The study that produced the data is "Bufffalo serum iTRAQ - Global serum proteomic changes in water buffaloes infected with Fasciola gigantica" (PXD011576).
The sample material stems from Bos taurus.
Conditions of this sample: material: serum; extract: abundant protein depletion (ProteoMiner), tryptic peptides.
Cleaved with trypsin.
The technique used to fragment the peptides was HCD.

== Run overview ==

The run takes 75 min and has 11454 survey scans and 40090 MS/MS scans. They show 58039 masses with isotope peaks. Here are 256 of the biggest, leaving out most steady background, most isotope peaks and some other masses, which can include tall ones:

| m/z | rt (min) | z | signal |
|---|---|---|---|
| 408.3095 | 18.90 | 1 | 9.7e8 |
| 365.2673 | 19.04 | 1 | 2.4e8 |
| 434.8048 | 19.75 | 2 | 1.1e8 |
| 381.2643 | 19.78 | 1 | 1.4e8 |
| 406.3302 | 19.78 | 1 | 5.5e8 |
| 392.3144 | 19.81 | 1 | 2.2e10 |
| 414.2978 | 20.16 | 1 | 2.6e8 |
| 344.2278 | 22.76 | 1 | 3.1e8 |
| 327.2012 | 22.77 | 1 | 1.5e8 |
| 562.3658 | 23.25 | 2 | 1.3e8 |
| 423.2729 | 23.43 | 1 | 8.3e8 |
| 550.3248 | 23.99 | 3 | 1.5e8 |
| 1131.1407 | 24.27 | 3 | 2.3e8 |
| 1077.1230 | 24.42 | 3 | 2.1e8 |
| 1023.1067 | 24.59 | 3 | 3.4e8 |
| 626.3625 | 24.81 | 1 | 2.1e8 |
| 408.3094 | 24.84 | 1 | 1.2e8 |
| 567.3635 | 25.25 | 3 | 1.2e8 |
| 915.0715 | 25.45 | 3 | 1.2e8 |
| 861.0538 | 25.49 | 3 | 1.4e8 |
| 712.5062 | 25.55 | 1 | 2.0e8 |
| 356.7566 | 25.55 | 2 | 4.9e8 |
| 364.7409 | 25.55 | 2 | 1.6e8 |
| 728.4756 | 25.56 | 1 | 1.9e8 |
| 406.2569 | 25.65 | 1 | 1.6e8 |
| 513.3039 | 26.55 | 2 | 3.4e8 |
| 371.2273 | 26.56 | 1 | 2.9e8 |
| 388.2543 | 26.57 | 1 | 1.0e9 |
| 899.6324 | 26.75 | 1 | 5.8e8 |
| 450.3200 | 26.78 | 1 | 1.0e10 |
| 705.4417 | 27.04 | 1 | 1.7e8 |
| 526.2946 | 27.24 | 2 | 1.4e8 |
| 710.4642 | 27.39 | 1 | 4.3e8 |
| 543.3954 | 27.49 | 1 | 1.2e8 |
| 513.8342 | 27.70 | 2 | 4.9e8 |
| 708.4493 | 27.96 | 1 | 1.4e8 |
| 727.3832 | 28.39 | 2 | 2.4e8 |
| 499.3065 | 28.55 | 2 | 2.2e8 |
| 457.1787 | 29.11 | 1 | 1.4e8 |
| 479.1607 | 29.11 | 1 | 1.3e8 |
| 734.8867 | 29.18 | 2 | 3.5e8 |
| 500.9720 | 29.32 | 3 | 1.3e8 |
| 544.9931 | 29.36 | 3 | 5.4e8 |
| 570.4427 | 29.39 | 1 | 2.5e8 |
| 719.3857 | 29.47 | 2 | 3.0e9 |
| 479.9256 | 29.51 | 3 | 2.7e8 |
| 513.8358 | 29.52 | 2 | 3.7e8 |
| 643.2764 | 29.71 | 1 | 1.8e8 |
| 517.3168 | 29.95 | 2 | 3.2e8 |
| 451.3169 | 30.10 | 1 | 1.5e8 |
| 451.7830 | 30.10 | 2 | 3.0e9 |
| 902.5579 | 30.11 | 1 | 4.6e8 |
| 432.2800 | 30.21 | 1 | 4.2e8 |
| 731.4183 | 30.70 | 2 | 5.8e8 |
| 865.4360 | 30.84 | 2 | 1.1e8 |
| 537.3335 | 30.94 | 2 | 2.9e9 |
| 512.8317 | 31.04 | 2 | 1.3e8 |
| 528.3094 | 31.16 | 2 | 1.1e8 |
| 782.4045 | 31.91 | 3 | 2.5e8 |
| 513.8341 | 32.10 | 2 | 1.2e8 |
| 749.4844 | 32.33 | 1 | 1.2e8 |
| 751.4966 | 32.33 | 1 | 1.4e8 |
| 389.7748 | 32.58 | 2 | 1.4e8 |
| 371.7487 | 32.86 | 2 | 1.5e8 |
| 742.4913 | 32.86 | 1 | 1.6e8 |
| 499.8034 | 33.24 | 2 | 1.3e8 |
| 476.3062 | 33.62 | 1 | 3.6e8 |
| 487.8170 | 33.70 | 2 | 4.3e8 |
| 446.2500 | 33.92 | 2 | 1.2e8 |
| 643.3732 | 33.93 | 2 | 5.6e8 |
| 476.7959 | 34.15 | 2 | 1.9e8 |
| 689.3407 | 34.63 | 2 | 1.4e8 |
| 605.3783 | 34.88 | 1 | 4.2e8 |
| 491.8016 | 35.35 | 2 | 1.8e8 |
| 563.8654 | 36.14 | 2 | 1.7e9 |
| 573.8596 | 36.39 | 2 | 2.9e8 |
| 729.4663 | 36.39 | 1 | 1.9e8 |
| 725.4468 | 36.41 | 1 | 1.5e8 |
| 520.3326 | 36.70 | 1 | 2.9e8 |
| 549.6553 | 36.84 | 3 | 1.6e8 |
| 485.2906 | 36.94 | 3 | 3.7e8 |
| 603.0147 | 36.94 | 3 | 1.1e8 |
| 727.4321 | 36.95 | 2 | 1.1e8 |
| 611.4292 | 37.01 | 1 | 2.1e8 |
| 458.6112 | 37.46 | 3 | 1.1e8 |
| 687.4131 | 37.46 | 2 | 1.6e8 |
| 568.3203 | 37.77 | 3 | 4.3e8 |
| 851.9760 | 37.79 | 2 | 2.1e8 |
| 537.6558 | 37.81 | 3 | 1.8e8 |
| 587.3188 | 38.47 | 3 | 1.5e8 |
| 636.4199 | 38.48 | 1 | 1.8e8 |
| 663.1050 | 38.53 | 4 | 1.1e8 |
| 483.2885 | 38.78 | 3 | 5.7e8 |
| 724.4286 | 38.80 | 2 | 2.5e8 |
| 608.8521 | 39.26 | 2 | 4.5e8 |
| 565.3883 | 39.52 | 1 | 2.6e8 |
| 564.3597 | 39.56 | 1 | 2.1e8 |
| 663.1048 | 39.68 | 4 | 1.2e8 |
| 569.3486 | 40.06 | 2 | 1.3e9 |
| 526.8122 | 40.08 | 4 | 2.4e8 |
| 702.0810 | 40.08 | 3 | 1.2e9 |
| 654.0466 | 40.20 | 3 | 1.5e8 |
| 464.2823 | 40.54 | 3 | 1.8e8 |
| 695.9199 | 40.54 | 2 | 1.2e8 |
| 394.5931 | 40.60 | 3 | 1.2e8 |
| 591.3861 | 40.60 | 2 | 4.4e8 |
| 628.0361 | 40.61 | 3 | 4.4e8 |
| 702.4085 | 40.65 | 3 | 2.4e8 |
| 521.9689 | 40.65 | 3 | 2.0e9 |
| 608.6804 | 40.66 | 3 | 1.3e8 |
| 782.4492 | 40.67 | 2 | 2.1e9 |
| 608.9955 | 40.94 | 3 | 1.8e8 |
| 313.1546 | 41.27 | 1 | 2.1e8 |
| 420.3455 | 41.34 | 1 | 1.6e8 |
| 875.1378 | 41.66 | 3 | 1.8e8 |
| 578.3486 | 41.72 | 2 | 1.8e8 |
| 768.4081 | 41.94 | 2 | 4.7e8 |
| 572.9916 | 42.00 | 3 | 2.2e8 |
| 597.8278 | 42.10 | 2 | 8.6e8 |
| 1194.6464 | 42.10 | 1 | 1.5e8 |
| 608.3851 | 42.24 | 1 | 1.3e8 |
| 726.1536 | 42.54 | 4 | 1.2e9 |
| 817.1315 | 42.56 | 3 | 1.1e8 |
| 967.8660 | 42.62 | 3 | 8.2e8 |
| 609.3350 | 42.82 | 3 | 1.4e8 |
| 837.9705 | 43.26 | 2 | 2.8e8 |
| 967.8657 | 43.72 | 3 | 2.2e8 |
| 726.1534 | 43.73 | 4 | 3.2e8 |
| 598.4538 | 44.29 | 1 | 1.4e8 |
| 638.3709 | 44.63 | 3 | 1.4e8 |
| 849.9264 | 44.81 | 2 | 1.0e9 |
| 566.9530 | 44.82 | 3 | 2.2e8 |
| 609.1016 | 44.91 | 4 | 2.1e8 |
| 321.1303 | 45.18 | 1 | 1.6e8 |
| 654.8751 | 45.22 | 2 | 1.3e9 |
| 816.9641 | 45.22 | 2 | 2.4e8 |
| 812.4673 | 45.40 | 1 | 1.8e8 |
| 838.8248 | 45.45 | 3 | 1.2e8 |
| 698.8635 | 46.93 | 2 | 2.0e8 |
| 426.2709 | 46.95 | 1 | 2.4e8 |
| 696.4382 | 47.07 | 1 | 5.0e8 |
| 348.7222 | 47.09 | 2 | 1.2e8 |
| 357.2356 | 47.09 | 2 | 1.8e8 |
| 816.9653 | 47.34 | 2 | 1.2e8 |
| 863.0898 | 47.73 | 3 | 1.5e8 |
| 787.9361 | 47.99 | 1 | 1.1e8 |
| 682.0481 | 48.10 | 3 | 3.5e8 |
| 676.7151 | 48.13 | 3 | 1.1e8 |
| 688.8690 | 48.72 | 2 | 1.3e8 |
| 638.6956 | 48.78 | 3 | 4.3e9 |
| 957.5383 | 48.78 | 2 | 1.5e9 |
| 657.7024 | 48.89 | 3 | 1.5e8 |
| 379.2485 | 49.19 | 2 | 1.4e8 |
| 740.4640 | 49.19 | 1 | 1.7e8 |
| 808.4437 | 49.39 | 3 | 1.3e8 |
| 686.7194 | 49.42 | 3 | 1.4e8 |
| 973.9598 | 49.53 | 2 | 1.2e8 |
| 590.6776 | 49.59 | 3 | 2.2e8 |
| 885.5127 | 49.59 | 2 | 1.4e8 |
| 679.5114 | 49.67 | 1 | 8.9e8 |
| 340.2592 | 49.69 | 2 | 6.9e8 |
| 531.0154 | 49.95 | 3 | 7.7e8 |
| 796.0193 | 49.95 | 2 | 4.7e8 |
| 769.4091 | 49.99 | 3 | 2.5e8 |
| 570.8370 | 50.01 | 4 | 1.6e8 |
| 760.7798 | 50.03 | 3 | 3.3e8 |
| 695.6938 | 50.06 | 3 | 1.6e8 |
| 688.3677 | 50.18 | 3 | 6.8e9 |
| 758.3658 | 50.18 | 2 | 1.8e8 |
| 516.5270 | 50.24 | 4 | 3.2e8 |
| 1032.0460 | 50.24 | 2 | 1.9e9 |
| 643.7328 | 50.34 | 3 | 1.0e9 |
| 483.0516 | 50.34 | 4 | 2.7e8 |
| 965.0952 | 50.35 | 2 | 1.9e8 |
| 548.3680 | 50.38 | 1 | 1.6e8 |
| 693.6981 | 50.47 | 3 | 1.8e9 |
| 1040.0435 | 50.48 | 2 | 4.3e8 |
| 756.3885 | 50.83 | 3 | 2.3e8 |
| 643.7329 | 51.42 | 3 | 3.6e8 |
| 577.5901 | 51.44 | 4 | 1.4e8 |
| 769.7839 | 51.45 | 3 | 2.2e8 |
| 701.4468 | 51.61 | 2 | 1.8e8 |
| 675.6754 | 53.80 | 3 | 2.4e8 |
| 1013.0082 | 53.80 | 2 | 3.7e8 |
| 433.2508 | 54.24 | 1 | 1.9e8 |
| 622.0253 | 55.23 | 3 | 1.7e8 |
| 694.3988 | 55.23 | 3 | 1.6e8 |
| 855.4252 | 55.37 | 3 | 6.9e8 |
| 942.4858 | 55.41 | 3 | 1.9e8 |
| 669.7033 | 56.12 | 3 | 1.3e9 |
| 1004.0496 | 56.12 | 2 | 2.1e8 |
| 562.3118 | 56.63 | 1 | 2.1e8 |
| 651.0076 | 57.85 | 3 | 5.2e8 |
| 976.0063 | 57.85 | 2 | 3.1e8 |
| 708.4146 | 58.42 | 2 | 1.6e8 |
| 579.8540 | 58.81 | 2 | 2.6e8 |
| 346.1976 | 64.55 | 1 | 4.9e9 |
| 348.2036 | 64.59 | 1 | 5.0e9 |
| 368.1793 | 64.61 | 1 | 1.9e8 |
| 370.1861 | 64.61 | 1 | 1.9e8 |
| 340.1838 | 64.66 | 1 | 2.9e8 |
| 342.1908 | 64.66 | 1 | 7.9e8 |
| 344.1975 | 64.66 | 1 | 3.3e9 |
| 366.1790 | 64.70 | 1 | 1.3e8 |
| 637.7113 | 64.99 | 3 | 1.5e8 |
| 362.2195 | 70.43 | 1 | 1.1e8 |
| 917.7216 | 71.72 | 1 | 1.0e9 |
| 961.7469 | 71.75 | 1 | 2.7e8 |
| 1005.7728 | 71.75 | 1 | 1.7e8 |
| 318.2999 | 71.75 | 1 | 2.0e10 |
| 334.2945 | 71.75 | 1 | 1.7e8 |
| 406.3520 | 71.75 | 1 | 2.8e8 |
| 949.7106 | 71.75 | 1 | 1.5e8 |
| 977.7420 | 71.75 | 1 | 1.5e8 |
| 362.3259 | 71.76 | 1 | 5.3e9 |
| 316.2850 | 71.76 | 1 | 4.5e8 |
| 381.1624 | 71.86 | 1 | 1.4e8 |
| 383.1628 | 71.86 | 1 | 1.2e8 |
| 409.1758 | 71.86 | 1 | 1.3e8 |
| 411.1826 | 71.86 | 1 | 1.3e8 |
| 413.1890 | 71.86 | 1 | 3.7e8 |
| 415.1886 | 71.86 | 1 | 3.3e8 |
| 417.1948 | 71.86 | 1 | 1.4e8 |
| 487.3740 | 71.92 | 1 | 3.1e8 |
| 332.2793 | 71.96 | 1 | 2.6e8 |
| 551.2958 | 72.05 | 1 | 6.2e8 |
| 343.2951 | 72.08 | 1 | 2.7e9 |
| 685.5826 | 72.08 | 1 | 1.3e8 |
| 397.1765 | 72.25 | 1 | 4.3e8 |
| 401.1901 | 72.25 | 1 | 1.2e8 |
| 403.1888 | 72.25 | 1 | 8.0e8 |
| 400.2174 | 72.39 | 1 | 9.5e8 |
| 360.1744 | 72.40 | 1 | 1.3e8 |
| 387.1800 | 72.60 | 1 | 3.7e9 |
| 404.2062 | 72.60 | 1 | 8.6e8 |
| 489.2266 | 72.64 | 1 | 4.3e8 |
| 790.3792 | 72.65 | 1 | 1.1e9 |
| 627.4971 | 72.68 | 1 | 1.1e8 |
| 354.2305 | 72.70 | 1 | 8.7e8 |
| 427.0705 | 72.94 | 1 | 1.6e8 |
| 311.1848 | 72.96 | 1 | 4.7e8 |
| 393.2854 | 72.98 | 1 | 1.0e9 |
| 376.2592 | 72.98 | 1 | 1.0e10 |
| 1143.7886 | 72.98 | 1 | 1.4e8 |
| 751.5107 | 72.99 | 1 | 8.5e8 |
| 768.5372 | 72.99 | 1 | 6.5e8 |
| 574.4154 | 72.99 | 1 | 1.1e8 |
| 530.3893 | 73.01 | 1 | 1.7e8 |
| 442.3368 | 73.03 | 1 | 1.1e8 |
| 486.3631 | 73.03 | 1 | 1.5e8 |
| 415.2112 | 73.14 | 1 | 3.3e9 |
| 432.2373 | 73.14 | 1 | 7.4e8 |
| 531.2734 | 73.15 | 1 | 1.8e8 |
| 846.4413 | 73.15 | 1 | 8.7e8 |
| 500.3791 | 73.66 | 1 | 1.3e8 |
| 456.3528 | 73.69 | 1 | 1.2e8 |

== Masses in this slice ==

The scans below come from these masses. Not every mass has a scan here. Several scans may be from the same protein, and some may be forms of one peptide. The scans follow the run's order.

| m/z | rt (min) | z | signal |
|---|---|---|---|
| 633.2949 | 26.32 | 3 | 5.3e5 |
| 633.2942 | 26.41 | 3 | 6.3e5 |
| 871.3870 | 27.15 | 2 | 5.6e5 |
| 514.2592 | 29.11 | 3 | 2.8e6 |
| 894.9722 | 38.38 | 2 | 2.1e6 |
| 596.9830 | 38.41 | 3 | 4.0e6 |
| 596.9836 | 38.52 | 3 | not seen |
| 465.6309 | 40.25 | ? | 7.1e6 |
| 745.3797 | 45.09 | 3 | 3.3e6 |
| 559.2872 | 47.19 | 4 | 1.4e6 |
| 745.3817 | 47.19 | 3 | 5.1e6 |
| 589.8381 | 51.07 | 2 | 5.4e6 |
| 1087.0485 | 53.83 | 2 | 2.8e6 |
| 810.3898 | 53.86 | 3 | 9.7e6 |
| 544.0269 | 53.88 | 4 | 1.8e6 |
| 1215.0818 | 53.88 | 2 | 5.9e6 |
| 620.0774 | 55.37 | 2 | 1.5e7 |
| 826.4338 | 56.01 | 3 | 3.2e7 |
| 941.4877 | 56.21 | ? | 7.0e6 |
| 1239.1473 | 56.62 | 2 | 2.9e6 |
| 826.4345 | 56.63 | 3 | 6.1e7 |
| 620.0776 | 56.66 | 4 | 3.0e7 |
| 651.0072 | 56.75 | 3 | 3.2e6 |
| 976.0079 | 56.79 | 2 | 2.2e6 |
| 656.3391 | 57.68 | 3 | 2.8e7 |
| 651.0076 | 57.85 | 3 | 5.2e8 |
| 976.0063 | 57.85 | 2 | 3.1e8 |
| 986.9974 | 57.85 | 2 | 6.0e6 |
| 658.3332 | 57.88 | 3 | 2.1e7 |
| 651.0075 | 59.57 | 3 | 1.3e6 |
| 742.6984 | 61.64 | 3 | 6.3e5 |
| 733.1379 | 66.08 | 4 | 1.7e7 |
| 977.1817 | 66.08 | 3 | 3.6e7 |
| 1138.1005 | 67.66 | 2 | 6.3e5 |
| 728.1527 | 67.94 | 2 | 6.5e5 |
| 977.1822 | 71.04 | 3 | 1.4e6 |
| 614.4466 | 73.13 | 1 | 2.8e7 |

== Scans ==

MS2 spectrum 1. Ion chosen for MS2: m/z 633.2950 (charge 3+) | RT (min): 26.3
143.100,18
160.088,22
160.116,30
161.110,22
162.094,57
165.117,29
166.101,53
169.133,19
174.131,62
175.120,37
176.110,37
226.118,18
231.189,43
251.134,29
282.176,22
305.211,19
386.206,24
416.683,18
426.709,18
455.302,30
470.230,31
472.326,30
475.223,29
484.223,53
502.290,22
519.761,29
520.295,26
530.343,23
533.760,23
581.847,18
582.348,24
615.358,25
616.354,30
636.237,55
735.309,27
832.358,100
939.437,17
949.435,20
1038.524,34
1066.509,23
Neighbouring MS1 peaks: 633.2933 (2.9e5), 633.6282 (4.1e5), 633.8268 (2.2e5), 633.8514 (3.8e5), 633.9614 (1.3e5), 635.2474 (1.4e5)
Hits:
* [+304.2054]-REEC[+58.0055]SVPVC[+58.0055]GQDR - 90%
Source protein: Prothrombin (F2, P00735, Bos taurus)
Peak identities: {"y1": 175.120, "tag ion": 305.211, "y7^2": 416.683, "y4": 475.223, "b5^2": 484.223, "b6^2": 533.760, "y5": 636.237, "y6": 735.309, "y7": 832.358, "b5-18": 949.435, "b6": 1066.509}

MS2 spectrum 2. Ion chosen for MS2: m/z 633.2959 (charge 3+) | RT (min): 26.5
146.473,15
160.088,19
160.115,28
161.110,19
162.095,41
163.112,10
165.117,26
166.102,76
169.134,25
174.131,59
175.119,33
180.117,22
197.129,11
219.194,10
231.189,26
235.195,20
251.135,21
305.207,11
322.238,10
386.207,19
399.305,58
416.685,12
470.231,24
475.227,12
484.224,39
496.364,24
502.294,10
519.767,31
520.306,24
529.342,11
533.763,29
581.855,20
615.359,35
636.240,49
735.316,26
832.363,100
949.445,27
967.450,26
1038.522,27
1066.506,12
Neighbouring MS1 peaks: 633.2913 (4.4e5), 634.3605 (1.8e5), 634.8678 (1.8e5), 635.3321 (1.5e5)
The same precursor as scan 1 and at about the same time. Recurring here: that scan's b6, b6^2, y1, y4, y5, y6, y7 and y7^2.
Hits:
* [+304.2054]-REEC[+58.0055]SVPVC[+58.0055]GQDR - 90%
Source protein: Prothrombin (F2, P00735, Bos taurus)
Peak identities: {"y1": 175.119, "y7^2": 416.685, "y4": 475.227, "b5^2": 484.224, "b6^2": 533.763, "y5": 636.240, "y6": 735.316, "y7": 832.363, "b5-18": 949.445, "b5": 967.450, "a6": 1038.522, "b6": 1066.506}

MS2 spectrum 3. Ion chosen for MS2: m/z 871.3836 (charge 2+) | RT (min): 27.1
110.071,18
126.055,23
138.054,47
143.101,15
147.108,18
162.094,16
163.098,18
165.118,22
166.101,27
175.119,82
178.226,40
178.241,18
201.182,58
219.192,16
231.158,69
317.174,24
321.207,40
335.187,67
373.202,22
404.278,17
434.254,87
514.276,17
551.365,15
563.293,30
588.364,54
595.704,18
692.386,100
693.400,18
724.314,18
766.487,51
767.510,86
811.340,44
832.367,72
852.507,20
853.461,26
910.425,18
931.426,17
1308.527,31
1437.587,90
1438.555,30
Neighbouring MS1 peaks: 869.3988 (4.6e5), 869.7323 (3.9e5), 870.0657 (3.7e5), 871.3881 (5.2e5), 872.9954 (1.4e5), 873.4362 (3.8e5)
Relative to scan 2, the neutral mass is about 156.11 Da lighter. Shared peaks include that scan's y1 and y7. Moved by the same mass: that scan's b5 to 811.340 (b4 here).
Hits:
* [+304.2054]-EEC[+58.0055]SVPVC[+58.0055]GQDR - 90%
Source protein: Prothrombin (F2, P00735, Bos taurus)
Peak identities: {"y1": 175.119, "b1": 434.254, "b2": 563.293, "b3": 724.314, "b4": 811.340, "y7": 832.367, "b5": 910.425, "y8": 931.426, "y11": 1308.527}

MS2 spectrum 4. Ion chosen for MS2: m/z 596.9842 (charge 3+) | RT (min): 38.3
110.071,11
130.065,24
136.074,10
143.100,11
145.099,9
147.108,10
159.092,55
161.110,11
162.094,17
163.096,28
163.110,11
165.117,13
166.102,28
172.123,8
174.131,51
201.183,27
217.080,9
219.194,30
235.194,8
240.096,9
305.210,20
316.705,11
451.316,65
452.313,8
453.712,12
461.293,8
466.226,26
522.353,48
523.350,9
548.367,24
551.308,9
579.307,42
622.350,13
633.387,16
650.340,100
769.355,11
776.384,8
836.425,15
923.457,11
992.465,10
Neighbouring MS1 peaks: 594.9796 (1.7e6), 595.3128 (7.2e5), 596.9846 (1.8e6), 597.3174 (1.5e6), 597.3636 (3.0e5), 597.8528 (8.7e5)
Hits:
* [+304.2054]-C[+58.0055]LAWSSEQAK[+304.2054] - 90%
Source protein: Prothrombin (F2, P00735, Bos taurus)
Peak identities: {"imm W": 159.092, "SE internal": 217.080, "tag ion": 305.210, "y1": 451.316, "b1": 466.226, "y2": 522.353, "b2": 579.307, "a3": 622.350, "y3-17": 633.387, "b3": 650.340, "b4": 836.425, "b5": 923.457}

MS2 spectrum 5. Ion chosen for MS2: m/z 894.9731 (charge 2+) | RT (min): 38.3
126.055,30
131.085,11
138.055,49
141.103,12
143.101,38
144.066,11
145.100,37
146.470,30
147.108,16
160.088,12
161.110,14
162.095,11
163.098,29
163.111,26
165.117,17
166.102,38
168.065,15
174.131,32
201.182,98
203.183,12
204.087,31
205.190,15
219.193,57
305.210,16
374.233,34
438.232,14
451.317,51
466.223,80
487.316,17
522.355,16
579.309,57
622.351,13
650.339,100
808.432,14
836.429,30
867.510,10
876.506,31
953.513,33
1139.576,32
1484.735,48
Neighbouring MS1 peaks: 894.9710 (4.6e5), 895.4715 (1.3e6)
Same neutral mass as scan 4, in a different charge state and at about the same time. The peaks in common include scan 4's b1, b2, b3, b4, y1 and y2.
Hits:
* [+304.2054]-C[+58.0055]LAWSSEQAK[+304.2054] - 90%
Source protein: Prothrombin (F2, P00735, Bos taurus)
Peak identities: {"tag ion": 305.210, "a1": 438.232, "y1": 451.317, "b1": 466.223, "y2": 522.355, "b2": 579.309, "a3": 622.351, "b3": 650.339, "a4": 808.432, "b4": 836.429, "y6": 953.513}

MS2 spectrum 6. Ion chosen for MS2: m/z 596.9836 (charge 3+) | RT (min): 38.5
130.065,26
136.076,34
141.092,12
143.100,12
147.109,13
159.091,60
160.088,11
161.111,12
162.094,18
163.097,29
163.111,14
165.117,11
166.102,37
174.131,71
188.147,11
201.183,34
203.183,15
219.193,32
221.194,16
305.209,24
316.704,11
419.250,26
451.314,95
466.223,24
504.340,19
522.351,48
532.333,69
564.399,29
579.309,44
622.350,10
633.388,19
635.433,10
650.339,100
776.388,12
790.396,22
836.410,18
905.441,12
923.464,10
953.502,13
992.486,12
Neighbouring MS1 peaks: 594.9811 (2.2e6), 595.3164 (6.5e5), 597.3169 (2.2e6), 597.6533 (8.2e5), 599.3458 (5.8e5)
The same precursor as scan 4 and at about the same time. The peaks in common include scan 4's b1, b2, b3, b4, b5, y1 and y2.
Hits:
* [+304.2054]-C[+58.0055]LAWSSEQAK[+304.2054] - 90%
Source protein: Prothrombin (F2, P00735, Bos taurus)
Peak identities: {"imm W": 159.091, "tag ion": 305.209, "y1": 451.314, "b1": 466.223, "y2-18": 504.340, "y2": 522.351, "b2": 579.309, "a3": 622.350, "y3-17": 633.388, "b3": 650.339, "b4": 836.410, "b5-18": 905.441, "b5": 923.464, "y6": 953.502, "b6-18": 992.486}

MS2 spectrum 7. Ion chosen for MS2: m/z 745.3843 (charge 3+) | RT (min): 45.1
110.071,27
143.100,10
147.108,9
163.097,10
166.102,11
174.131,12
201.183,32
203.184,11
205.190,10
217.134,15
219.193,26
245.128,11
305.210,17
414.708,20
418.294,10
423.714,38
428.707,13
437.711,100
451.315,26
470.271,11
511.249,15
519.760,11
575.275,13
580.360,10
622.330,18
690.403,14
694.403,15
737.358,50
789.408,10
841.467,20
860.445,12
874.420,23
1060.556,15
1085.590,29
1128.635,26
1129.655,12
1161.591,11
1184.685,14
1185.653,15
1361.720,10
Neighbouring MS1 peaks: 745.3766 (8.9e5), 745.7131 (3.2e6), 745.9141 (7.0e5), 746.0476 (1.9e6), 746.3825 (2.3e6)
Hits:
* (itraq8)-TSEDHFQPFFNEK(itraq8) - 99%
Source protein: Prothrombin (F2, P00735, Bos taurus)
Peak identities: {"imm H": 110.071, "PF-28 internal": 217.134, "PF internal": 245.128, "tag ion": 305.210, "b5-18^2": 428.707, "b5^2": 437.711, "y1": 451.315, "b6^2": 511.249, "b7^2": 575.275, "y2": 580.360, "b3": 622.330, "y3": 694.403, "b4": 737.358, "y4": 841.467, "b5": 874.420, "y6": 1085.590}

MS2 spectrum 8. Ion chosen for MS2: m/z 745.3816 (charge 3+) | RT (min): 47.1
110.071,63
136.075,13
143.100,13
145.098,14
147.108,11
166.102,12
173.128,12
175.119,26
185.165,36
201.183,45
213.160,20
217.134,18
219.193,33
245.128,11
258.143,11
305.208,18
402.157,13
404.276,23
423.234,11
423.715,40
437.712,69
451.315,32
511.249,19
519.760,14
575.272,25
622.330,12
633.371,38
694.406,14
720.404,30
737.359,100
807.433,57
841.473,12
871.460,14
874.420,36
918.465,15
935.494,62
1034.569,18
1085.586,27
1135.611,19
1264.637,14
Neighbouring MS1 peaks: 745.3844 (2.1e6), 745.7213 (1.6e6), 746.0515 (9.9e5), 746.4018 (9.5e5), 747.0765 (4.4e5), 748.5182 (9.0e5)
The same precursor as scan 7, but 2 min later. Shared peaks include that scan's b5, b5^2, b6^2, b7^2, y1, y3, y4 and y6.
Hits:
* (itraq8)-TSEDHFQPFFNEK(itraq8) - 99%
Source protein: Prothrombin (F2, P00735, Bos taurus)
Peak identities: {"imm H": 110.071, "b5^2": 437.712, "y1": 451.315, "b6^2": 511.249, "b7^2": 575.272, "b3": 622.330, "y3": 694.406, "b4": 737.359, "y4": 841.473, "b5": 874.420, "y6": 1085.586}

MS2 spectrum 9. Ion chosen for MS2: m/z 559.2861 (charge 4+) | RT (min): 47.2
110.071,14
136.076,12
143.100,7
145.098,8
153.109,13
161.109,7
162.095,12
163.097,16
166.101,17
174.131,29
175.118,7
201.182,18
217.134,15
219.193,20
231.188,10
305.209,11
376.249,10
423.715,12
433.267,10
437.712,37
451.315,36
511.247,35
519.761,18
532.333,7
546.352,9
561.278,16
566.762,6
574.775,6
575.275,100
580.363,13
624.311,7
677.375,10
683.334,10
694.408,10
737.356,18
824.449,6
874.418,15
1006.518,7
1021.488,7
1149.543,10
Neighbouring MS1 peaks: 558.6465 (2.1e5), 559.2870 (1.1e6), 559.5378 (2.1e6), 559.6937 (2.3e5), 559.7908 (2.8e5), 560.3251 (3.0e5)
The same neutral mass as scan 8, in a different charge state and at about the same time. Shared peaks include scan 8's b4, b5, b5^2, b6^2, b7^2, y1 and y3.
Hits:
* (itraq8)-TSEDHFQPFFNEK(itraq8) - 99%
Source protein: Prothrombin (F2, P00735, Bos taurus)
Peak identities: {"imm H": 110.071, "tag ion": 305.209, "b5^2": 437.712, "y1": 451.315, "b6^2": 511.247, "b7-17^2": 566.762, "b7^2": 575.275, "y2": 580.363, "y3-17": 677.375, "y3": 694.408, "b4": 737.356, "y4-17": 824.449, "b5": 874.418, "b6": 1021.488, "b7": 1149.543}

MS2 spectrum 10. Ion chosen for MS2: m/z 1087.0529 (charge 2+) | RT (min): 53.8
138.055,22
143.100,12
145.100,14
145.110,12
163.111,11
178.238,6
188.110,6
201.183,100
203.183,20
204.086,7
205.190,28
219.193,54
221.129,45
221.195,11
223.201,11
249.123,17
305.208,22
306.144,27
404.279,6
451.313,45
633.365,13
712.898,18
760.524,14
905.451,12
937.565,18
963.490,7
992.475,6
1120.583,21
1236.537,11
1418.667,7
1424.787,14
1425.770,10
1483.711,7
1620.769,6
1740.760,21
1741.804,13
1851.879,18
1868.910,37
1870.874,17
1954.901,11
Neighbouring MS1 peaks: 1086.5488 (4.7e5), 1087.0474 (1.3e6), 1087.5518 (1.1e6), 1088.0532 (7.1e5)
Hits:
* TFGAGEADC[+58.0055]GLRPLFEK[+304.2054] - 65%
Source protein: Prothrombin (F2, P00735, Bos taurus), if the peptide is right
Peak identities: {"a2": 221.129, "b2": 249.123, "b3": 306.144, "y1": 451.313, "y9^2": 712.898, "y5": 937.565, "b12": 1236.537, "y9": 1424.787}

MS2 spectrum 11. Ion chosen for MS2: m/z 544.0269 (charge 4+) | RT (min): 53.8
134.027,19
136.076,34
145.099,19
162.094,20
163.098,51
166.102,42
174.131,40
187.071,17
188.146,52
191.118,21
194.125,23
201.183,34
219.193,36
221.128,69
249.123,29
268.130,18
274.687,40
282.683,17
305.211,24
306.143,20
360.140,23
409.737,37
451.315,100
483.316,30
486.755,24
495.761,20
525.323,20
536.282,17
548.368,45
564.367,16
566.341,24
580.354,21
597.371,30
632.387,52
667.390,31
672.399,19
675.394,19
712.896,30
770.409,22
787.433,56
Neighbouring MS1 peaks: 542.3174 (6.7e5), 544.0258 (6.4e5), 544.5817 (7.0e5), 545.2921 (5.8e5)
Hits:
* TFGAGEADC[+58.0055]GLRPLFEK[+304.2054] - 90%
Source protein: Prothrombin (F2, P00735, Bos taurus)
Peak identities: {"a2": 221.128, "b2": 249.123, "tag ion": 305.211, "b3": 306.143, "y1": 451.315, "y2": 580.354, "y8^2": 632.387, "y9^2": 712.896, "y10^2": 770.409}

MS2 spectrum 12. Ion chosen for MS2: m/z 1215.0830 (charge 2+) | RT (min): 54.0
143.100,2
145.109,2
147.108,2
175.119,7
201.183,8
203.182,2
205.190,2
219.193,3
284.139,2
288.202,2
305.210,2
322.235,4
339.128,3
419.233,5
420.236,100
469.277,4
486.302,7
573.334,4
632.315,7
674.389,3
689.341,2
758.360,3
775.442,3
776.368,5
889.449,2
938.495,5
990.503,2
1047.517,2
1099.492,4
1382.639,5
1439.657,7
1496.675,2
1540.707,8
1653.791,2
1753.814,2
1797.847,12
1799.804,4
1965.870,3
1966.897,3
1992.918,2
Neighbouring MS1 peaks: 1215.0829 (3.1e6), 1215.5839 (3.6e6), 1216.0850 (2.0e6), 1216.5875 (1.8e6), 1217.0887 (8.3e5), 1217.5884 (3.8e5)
Hits:
* [+304.2054]-N[+0.9840]PDGSITGPWC[+58.0055]YTTSPTLR - 90%
Source protein: Prothrombin (F2, P00735, Bos taurus)
Peak identities: {"y1": 175.119, "PW internal": 284.139, "y2": 288.202, "tag ion": 305.210, "b1": 420.236, "y4-17": 469.277, "y4": 486.302, "y5": 573.334, "b3": 632.315, "y6": 674.389, "b4": 689.341, "b5-18": 758.360, "b5": 776.368, "b6": 889.449, "y8": 938.495, "b7": 990.503, "b8": 1047.517, "y11": 1382.639, "y12": 1439.657, "y13": 1540.707, "y14": 1653.791, "y16": 1797.847, "y18-17": 1992.918}

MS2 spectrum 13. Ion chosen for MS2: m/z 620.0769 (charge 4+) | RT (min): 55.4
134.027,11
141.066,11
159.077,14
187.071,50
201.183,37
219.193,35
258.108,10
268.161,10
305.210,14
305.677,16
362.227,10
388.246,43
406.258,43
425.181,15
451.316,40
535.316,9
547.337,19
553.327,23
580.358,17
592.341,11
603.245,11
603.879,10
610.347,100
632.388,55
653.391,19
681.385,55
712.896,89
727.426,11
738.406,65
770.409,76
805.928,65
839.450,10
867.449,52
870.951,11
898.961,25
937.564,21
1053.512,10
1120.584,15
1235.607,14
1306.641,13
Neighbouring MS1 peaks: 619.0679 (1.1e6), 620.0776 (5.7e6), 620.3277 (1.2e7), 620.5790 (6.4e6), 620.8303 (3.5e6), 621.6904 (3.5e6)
Relative to scan 11, this peptide measures about 304.20 Da heavier. The peaks in common include that scan's y1, y2, y8^2, y9^2 and y10^2. Moved by the same mass: that scan's b2 to 553.327, b3 to 610.347.
Hits:
* [+304.2054]-TFGAGEADC[+58.0055]GLRPLFEK[+304.2054] - 90%
Source protein: Prothrombin (F2, P00735, Bos taurus)
Peak identities: {"GE-28 internal": 159.077, "GE internal": 187.071, "AGE internal": 258.108, "tag ion": 305.210, "b1": 406.258, "y1": 451.316, "b2-18": 535.316, "y6^2": 547.337, "b2": 553.327, "y2": 580.358, "b3-18": 592.341, "y7^2": 603.879, "b3": 610.347, "y8^2": 632.388, "a4": 653.391, "b4": 681.385, "y9^2": 712.896, "y3": 727.426, "b5": 738.406, "y10^2": 770.409, "y11^2": 805.928, "a6": 839.450, "b6": 867.449, "y13^2": 898.961, "y5": 937.564, "b8": 1053.512}

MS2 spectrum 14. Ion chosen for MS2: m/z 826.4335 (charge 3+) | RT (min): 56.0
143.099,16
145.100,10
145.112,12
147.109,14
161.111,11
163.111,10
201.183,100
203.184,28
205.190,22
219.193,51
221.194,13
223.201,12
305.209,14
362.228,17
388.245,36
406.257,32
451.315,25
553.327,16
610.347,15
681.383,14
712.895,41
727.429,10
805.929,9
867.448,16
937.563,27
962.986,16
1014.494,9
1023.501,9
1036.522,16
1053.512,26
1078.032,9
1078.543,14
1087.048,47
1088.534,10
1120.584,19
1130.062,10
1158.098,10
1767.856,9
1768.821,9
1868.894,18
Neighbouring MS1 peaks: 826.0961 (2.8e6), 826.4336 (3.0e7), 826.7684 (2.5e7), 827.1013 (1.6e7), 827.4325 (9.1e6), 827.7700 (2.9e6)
The same neutral mass as scan 13, at another charge. Recurring here: scan 13's b4, b6, b8, y1, y3, y5, y9^2 and y11^2.
Hits:
* [+304.2054]-TFGAGEADC[+58.0055]GLRPLFEK[+304.2054] - 90%
Source protein: Prothrombin (F2, P00735, Bos taurus)
Peak identities: {"tag ion": 305.209, "b1": 406.257, "y1": 451.315, "b2": 553.327, "b3": 610.347, "b4": 681.383, "y9^2": 712.895, "y3": 727.429, "y11^2": 805.929, "b6": 867.448, "y5": 937.563, "y15^2": 962.986, "y16^2": 1036.522, "b8": 1053.512}

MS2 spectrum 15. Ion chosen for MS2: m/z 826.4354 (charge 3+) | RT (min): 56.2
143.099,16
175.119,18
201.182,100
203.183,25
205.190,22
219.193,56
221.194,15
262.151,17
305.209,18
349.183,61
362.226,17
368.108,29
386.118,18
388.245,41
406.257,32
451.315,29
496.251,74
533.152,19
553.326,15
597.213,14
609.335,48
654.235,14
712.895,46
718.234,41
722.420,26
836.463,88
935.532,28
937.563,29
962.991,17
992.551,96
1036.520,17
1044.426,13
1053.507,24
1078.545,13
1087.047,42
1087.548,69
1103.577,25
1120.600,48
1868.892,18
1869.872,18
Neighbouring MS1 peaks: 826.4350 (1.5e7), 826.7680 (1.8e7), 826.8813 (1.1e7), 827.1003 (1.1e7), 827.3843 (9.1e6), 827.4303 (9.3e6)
The same precursor as scan 14 and at about the same time. The peaks in common include scan 14's b1, b2, b8, y1, y5, y9^2, y15^2 and y16^2.
Hits:
* [+304.2054]-TFGAGEADC[+58.0055]GLRPLFEK[+304.2054] - 90%
Source protein: Prothrombin (F2, P00735, Bos taurus)
Peak identities: {"tag ion": 305.209, "b1": 406.257, "y1": 451.315, "b2": 553.326, "y9^2": 712.895, "y5": 937.563, "y15^2": 962.991, "y16^2": 1036.520, "b8": 1053.507}

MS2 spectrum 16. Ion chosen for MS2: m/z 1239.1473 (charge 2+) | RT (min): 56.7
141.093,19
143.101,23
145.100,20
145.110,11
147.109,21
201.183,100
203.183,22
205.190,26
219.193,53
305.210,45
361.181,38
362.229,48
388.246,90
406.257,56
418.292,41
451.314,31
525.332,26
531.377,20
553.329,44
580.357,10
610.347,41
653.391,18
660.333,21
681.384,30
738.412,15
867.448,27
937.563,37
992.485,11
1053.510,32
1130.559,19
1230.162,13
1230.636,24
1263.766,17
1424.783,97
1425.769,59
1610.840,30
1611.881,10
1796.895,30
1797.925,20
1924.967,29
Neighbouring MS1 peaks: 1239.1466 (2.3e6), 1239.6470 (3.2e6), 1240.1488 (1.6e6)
Same neutral mass as scan 14, in a different charge state. The peaks in common include that scan's b1, b2, b3, b4, b6, b8, y1 and y5.
Hits:
* [+304.2054]-TFGAGEADC[+58.0055]GLRPLFEK[+304.2054] - 90%
Source protein: Prothrombin (F2, P00735, Bos taurus)
Peak identities: {"tag ion": 305.210, "b1": 406.257, "y1": 451.314, "a2": 525.332, "b2": 553.329, "y2": 580.357, "b3": 610.347, "a4": 653.391, "b4": 681.384, "b5": 738.412, "b6": 867.448, "y5": 937.563, "b8": 1053.510, "p-17^2": 1230.636, "y8": 1263.766, "y9": 1424.783, "y11": 1610.840, "y13": 1796.895, "y15": 1924.967}

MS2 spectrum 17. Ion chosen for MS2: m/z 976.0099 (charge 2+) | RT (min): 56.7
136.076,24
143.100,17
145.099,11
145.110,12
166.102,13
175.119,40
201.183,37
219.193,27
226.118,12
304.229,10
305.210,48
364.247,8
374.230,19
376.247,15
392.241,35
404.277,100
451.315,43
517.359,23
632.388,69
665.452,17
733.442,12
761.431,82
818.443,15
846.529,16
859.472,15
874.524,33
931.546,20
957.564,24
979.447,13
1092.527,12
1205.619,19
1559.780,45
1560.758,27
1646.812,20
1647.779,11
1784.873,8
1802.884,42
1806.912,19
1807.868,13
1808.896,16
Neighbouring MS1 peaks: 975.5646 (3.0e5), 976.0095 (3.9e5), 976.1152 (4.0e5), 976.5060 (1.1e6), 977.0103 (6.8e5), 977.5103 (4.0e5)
Hits:
* [+304.2054]-SPQELLC[+58.0055]GASLISDR - 90%
Source protein: Prothrombin (F2, P00735, Bos taurus)
Peak identities: {"y1": 175.119, "tag ion": 305.210, "a1": 364.247, "b1": 392.241, "y8": 818.443, "b5": 859.472, "y9": 979.447, "y10": 1092.527, "y11": 1205.619, "y14": 1559.780}

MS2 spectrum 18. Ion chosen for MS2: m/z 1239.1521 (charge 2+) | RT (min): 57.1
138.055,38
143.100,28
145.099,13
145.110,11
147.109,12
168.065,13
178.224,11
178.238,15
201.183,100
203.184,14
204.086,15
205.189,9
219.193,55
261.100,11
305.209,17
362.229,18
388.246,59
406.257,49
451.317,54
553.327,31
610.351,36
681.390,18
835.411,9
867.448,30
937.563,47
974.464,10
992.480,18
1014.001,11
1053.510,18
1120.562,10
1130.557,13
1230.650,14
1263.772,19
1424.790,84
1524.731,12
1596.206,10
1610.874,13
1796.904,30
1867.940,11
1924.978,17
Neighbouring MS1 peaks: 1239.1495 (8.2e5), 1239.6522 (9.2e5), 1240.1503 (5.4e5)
Same neutral mass as scan 15, in a different charge state. Recurring here: that scan's b1, b2, b8, y1 and y5.
Hits:
* [+304.2054]-TFGAGEADC[+58.0055]GLRPLFEK[+304.2054] - 90%
Source protein: Prothrombin (F2, P00735, Bos taurus)
Peak identities: {"b1": 406.257, "y1": 451.317, "b2": 553.327, "b3": 610.351, "b4": 681.390, "b6": 867.448, "y5": 937.563, "b16^2": 1014.001, "b8": 1053.510, "p-17^2": 1230.650, "y8": 1263.772, "y9": 1424.790, "y11": 1610.874, "y13": 1796.904, "y14": 1867.940, "y15": 1924.978}

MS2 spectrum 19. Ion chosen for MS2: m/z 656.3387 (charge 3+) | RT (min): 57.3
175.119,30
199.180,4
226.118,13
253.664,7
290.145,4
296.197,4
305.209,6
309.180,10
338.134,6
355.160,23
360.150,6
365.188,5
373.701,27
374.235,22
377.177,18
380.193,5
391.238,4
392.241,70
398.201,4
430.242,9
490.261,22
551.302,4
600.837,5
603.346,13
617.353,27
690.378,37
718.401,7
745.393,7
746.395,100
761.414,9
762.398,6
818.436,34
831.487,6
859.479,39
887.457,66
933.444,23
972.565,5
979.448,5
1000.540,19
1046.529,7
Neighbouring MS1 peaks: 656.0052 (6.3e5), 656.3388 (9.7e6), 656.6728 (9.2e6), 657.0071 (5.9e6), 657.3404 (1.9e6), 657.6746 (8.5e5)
Hits: unknown

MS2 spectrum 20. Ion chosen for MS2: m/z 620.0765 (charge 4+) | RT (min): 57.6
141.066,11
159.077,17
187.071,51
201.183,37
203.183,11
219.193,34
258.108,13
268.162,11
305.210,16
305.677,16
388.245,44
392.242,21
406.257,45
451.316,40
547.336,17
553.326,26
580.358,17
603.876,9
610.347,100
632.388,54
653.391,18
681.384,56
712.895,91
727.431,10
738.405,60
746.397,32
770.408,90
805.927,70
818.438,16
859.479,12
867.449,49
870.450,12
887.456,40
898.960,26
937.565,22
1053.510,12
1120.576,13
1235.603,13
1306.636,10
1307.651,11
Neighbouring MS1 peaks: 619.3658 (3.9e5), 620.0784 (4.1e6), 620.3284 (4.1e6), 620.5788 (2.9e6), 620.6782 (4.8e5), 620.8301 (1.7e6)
Same precursor as scan 13, but 2 min later. Shared peaks include scan 13's y5, y6^2, y7^2, y8^2, y9^2, y10^2, y11^2 and y13^2.
Hits:
* [+304.2054]-TFGAGEADC[+58.0055]GLRPLFEK[+304.2054] - 90%
Source protein: Prothrombin (F2, P00735, Bos taurus)
Peak identities: {"GE-28 internal": 159.077, "GE internal": 187.071, "AGE internal": 258.108, "tag ion": 305.210, "b1": 406.257, "y1": 451.316, "y6^2": 547.336, "b2": 553.326, "y2": 580.358, "y7^2": 603.876, "b3": 610.347, "y8^2": 632.388, "a4": 653.391, "b4": 681.384, "y9^2": 712.895, "y3": 727.431, "b5": 738.405, "y10^2": 770.408, "y11^2": 805.927, "b6": 867.449, "y12^2": 870.450, "y13^2": 898.960, "y5": 937.565, "b8": 1053.510}

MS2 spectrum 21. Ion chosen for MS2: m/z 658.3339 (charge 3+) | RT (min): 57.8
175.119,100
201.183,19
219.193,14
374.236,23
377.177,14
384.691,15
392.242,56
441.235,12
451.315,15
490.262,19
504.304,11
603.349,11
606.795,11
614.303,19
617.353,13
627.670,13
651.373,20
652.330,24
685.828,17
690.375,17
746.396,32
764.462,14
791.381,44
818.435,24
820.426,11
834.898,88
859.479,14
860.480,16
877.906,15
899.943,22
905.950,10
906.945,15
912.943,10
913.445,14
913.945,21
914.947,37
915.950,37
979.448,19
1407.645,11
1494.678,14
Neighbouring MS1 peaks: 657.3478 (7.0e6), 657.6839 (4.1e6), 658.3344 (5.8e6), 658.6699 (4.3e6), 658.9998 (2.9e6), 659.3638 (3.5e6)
Hits: no reliable match

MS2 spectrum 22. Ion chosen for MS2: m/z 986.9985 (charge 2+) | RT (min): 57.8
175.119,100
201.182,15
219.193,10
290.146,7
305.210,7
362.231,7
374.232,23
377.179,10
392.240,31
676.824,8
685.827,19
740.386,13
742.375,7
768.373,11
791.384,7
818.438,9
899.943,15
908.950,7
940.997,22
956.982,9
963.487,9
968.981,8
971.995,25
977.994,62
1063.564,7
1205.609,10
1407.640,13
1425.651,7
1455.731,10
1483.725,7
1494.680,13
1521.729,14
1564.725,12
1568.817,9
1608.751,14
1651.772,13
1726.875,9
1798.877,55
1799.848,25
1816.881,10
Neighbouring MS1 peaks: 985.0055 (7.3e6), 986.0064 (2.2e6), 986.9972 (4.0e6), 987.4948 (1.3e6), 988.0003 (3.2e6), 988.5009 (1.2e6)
Hits:
* (itraq8)-SPQELLC(cm)GASLISDR + a sodium ion in place of a proton (+21.982 Da) (site open) - 40%
Source protein: Prothrombin (F2, P00735, Bos taurus), if the peptide is right
Peak identities: {"y1": 175.119, "y2": 290.146, "tag ion": 305.210, "y3": 377.179, "b1": 392.240, "a4": 740.386, "b4": 768.373, "y14^2": 791.384, "y8": 818.438, "p-18^2": 977.994, "y11": 1205.609, "b11": 1483.725, "y14-17": 1564.725, "b14": 1798.877}

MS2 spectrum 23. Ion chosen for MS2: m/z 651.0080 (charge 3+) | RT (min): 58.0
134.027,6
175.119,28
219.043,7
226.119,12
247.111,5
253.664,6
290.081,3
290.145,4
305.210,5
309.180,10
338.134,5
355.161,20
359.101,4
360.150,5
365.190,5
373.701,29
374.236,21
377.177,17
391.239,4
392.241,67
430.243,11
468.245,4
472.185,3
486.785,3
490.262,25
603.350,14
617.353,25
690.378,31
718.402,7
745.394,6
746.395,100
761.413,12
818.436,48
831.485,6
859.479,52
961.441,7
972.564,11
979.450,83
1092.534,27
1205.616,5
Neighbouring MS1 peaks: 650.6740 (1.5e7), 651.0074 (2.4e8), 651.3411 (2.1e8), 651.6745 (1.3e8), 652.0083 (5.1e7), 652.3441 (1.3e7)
Same neutral mass as scan 17, at another charge. The peaks in common include scan 17's b1, b5, y1, y8, y9, y10 and y11.
Hits:
* [+304.2054]-SPQELLC[+58.0055]GASLISDR - 90%
Source protein: Prothrombin (F2, P00735, Bos taurus)
Peak identities: {"y1": 175.119, "C[+58.0055]G internal": 219.043, "PQ internal": 226.119, "C[+58.0055]GA internal": 290.081, "y2": 290.145, "tag ion": 305.210, "PQE internal": 355.161, "y3-17": 360.150, "y3": 377.177, "b1": 392.241, "PQEL internal": 468.245, "y4": 490.262, "y5": 603.350, "b3": 617.353, "y6": 690.378, "a4": 718.402, "b4": 746.395, "y7": 761.413, "y8": 818.436, "a5": 831.485, "b5": 859.479, "y9-18": 961.441, "b6": 972.564, "y9": 979.450, "y10": 1092.534, "y11": 1205.616}

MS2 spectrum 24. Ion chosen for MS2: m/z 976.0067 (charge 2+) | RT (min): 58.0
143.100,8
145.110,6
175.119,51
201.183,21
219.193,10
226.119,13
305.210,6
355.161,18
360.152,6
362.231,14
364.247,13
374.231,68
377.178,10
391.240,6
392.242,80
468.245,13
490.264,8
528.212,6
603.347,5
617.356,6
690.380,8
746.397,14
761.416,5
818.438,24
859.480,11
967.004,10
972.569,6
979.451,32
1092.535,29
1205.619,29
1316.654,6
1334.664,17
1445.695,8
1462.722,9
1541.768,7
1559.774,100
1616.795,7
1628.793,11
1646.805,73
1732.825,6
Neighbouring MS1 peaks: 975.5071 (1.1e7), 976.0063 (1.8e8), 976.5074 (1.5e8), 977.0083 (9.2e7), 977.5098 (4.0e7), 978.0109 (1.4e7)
The same neutral mass as scan 23, at another charge and at about the same time. The peaks in common include scan 23's y4, y5, y6, y7, y8, y9, y10 and y11.
Hits:
* [+304.2054]-SPQELLC[+58.0055]GASLISDR - 90%
Source protein: Prothrombin (F2, P00735, Bos taurus)
Peak identities: {"y1": 175.119, "PQ internal": 226.119, "PQE internal": 355.161, "y3-17": 360.152, "a1": 364.247, "y3": 377.178, "b1": 392.242, "PQEL internal": 468.245, "y4": 490.264, "y5": 603.347, "b3": 617.356, "y6": 690.380, "b4": 746.397, "y7": 761.416, "y8": 818.438, "b5": 859.480, "p-18^2": 967.004, "b6": 972.569, "y9": 979.451, "y10": 1092.535, "y11": 1205.619, "y12-18": 1316.654, "y12": 1334.664, "y13-17": 1445.695, "y13": 1462.722, "y14-18": 1541.768, "y14": 1559.774}

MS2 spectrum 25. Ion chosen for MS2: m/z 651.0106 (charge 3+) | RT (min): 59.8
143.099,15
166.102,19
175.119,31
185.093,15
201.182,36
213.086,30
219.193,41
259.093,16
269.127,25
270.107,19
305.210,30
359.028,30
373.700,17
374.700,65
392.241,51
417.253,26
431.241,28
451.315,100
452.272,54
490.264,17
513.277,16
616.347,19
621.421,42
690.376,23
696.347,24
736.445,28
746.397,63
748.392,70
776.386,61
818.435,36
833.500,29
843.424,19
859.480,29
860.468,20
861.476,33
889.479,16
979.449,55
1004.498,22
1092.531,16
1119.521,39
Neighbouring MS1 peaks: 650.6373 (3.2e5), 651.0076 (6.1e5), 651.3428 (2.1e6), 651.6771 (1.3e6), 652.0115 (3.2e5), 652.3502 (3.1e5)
The same neutral mass as scan 17, in a different charge state, but 3 min later. Recurring here: scan 17's b1, b5, y1, y8, y9 and y10.
Hits:
* [+304.2054]-SPQELLC[+58.0055]GASLISDR - 90%
Source protein: Prothrombin (F2, P00735, Bos taurus)
Peak identities: {"y1": 175.119, "tag ion": 305.210, "b1": 392.241, "y4": 490.264, "y6": 690.376, "b4": 746.397, "y8": 818.435, "b5": 859.480, "y9": 979.449, "y10": 1092.531}

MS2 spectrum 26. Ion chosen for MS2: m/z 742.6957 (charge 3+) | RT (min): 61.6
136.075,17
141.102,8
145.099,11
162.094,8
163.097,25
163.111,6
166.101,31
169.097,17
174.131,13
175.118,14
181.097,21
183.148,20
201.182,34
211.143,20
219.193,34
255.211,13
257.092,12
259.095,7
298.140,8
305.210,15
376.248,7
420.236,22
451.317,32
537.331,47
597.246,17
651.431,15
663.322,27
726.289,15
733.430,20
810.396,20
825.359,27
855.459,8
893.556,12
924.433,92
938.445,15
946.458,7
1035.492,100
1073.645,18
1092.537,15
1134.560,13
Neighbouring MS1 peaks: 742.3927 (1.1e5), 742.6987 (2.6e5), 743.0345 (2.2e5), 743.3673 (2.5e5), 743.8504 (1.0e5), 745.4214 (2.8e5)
Hits: unassigned

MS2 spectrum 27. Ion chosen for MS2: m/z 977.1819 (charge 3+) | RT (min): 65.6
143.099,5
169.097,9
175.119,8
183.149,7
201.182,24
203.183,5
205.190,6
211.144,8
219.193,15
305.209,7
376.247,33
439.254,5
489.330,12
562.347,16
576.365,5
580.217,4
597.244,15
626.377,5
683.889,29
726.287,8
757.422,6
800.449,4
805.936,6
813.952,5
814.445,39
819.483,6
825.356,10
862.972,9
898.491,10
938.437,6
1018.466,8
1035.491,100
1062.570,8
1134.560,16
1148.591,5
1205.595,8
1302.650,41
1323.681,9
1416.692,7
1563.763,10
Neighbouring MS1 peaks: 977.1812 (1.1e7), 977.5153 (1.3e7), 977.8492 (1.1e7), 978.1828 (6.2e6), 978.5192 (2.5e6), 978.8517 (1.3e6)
Hits: not identified

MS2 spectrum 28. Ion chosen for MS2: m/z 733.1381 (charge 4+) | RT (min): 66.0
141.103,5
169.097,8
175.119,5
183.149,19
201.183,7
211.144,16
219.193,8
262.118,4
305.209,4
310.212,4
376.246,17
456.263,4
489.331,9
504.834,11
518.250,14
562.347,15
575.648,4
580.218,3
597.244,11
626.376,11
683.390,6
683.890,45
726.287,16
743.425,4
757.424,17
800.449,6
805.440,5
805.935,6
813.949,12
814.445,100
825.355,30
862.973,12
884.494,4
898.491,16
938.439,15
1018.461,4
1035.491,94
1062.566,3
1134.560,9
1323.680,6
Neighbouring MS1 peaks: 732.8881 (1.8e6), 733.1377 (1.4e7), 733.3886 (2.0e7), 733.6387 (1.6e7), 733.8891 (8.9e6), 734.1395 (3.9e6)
Hits: not identified

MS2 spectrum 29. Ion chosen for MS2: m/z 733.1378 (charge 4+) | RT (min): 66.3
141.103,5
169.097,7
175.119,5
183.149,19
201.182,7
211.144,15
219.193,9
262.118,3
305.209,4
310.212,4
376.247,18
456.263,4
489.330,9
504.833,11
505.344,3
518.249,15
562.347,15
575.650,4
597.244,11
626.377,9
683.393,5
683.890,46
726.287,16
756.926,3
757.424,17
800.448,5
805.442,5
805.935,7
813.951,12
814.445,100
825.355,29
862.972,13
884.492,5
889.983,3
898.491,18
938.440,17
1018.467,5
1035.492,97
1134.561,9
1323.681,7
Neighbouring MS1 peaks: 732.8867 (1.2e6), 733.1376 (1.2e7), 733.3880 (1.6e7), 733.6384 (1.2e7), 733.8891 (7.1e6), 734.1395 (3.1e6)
Hits: not identified

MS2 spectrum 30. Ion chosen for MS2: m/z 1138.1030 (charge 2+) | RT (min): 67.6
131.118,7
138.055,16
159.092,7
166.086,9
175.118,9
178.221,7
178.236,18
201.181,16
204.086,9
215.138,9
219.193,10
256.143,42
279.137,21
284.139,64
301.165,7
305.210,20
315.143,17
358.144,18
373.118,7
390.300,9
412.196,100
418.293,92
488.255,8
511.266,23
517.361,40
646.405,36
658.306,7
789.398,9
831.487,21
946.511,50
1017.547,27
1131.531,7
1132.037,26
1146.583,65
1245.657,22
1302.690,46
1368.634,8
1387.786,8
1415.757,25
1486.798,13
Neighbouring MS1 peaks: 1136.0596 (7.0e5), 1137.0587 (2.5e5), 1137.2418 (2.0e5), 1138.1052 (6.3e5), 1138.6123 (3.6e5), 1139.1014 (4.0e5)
Hits:
* (itraq8)-IVEGQDAEVGLSPWQVML - 99%
Source protein: Prothrombin (F2, P00735, Bos taurus)
Peak identities: {"imm W": 159.092, "PW-28 internal": 256.143, "PW internal": 284.139, "tag ion": 305.210, "WQ internal": 315.143, "a1": 390.300, "PWQ internal": 412.196, "b1": 418.293, "PWQV internal": 511.266, "b2": 517.361, "b3": 646.405, "b5": 831.487, "b6": 946.511, "b7": 1017.547, "b8": 1146.583, "b9": 1245.657, "b10": 1302.690, "b11": 1415.757}

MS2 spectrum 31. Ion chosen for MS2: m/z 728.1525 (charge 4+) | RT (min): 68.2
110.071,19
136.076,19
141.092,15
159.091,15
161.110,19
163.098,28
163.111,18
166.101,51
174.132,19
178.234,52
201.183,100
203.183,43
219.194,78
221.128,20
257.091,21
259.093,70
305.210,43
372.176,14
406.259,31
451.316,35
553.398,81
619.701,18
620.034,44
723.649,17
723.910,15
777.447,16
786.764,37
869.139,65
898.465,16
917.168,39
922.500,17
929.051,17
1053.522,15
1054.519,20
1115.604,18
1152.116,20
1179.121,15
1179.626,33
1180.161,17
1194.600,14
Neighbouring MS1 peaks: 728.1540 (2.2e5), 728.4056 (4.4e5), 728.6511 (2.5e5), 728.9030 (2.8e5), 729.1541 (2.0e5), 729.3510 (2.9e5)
Hits:
* [+304.2054]-TFGAGEADC[+58.0055]GLRPLFEK[+304.2054]K[+304.2054] - 35%
Source protein: Prothrombin (F2, P00735, Bos taurus), if the peptide is right
Peak identities: {"tag ion": 305.210, "b1": 406.259, "y1": 451.316, "y10^3": 619.701, "p-18^4": 723.649, "p-17^4": 723.910, "y10^2": 929.051, "b8": 1053.522, "y16^2": 1179.121, "y16^2 M+1": 1179.626}

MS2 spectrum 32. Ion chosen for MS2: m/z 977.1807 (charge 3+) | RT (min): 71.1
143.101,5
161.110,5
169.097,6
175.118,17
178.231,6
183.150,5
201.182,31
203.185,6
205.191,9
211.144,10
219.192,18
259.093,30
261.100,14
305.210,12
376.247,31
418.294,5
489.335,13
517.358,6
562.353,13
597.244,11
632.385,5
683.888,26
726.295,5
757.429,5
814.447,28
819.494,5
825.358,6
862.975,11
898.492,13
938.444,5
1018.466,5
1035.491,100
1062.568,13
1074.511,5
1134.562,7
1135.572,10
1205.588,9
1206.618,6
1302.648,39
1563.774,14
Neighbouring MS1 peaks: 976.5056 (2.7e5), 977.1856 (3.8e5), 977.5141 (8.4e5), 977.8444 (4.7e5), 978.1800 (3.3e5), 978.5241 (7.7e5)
Hits: no peptide assigned

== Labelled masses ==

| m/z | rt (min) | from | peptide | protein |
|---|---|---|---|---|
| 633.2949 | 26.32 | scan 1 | [+304.2054]-REEC[+58.0055]SVPVC[+58.0055]GQDR | F2 |
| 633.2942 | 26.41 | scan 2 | [+304.2054]-REEC[+58.0055]SVPVC[+58.0055]GQDR | F2 |
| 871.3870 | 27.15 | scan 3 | [+304.2054]-EEC[+58.0055]SVPVC[+58.0055]GQDR | F2 |
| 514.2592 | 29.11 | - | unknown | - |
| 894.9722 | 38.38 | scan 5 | [+304.2054]-C[+58.0055]LAWSSEQAK[+304.2054] | F2 |
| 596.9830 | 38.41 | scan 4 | [+304.2054]-C[+58.0055]LAWSSEQAK[+304.2054] | F2 |
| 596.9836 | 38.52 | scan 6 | [+304.2054]-C[+58.0055]LAWSSEQAK[+304.2054] | F2 |
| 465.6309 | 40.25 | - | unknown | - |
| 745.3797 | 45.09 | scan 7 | (itraq8)-TSEDHFQPFFNEK(itraq8) | F2 |
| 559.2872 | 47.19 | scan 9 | (itraq8)-TSEDHFQPFFNEK(itraq8) | F2 |
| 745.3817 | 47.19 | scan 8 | (itraq8)-TSEDHFQPFFNEK(itraq8) | F2 |
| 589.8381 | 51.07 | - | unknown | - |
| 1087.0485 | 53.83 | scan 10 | TFGAGEADC[+58.0055]GLRPLFEK[+304.2054] (uncertain) | F2, if the peptide is right |
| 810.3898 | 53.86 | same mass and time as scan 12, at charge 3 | [+304.2054]-N[+0.9840]PDGSITGPWC[+58.0055]YTTSPTLR | F2 |
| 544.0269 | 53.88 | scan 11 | TFGAGEADC[+58.0055]GLRPLFEK[+304.2054] | F2 |
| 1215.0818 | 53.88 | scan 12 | [+304.2054]-N[+0.9840]PDGSITGPWC[+58.0055]YTTSPTLR | F2 |
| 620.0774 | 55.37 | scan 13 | [+304.2054]-TFGAGEADC[+58.0055]GLRPLFEK[+304.2054] | F2 |
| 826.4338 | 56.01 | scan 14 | [+304.2054]-TFGAGEADC[+58.0055]GLRPLFEK[+304.2054] | F2 |
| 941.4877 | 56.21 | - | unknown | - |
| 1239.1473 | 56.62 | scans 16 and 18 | [+304.2054]-TFGAGEADC[+58.0055]GLRPLFEK[+304.2054] | F2 |
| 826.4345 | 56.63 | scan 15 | [+304.2054]-TFGAGEADC[+58.0055]GLRPLFEK[+304.2054] | F2 |
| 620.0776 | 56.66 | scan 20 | [+304.2054]-TFGAGEADC[+58.0055]GLRPLFEK[+304.2054] | F2 |
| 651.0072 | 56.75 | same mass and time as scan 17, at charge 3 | [+304.2054]-SPQELLC[+58.0055]GASLISDR | F2 |
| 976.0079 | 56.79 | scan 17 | [+304.2054]-SPQELLC[+58.0055]GASLISDR | F2 |
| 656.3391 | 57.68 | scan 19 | unknown | - |
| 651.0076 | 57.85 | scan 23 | [+304.2054]-SPQELLC[+58.0055]GASLISDR | F2 |
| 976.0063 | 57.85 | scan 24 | [+304.2054]-SPQELLC[+58.0055]GASLISDR | F2 |
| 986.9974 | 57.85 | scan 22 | (itraq8)-SPQELLC(cm)GASLISDR, carrying a sodium ion in place of a proton (+21.982 Da) at an undetermined site (only a guess) | F2, if the peptide is right |
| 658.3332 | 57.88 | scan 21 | unknown | - |
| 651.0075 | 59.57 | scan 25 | [+304.2054]-SPQELLC[+58.0055]GASLISDR | F2 |
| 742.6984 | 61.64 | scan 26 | unknown | - |
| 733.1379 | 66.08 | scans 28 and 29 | unknown | - |
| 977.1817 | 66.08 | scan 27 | unknown | - |
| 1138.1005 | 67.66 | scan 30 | (itraq8)-IVEGQDAEVGLSPWQVML | F2 |
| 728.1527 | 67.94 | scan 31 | [+304.2054]-TFGAGEADC[+58.0055]GLRPLFEK[+304.2054]K[+304.2054] (only a guess) | F2, if the peptide is right |
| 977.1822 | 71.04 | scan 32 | unknown | - |
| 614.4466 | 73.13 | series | probably a PEG-type polymer or detergent, in a series 44.026 Da apart in neutral mass | - |

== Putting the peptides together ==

- Scans 1, 2, 3, 4, 5, 6, 7, 8, 9, 11, 12, 13, 14, 15, 16, 17, 18, 20, 23, 24, 25 and 30: 8 peptides of Prothrombin (F2, P00735, Bos taurus). These scans cover residues 160-191, 235-244, 318-347, 367-384 and 388-402 of its 625 residues. Scans 10, 22 and 31 may belong here too.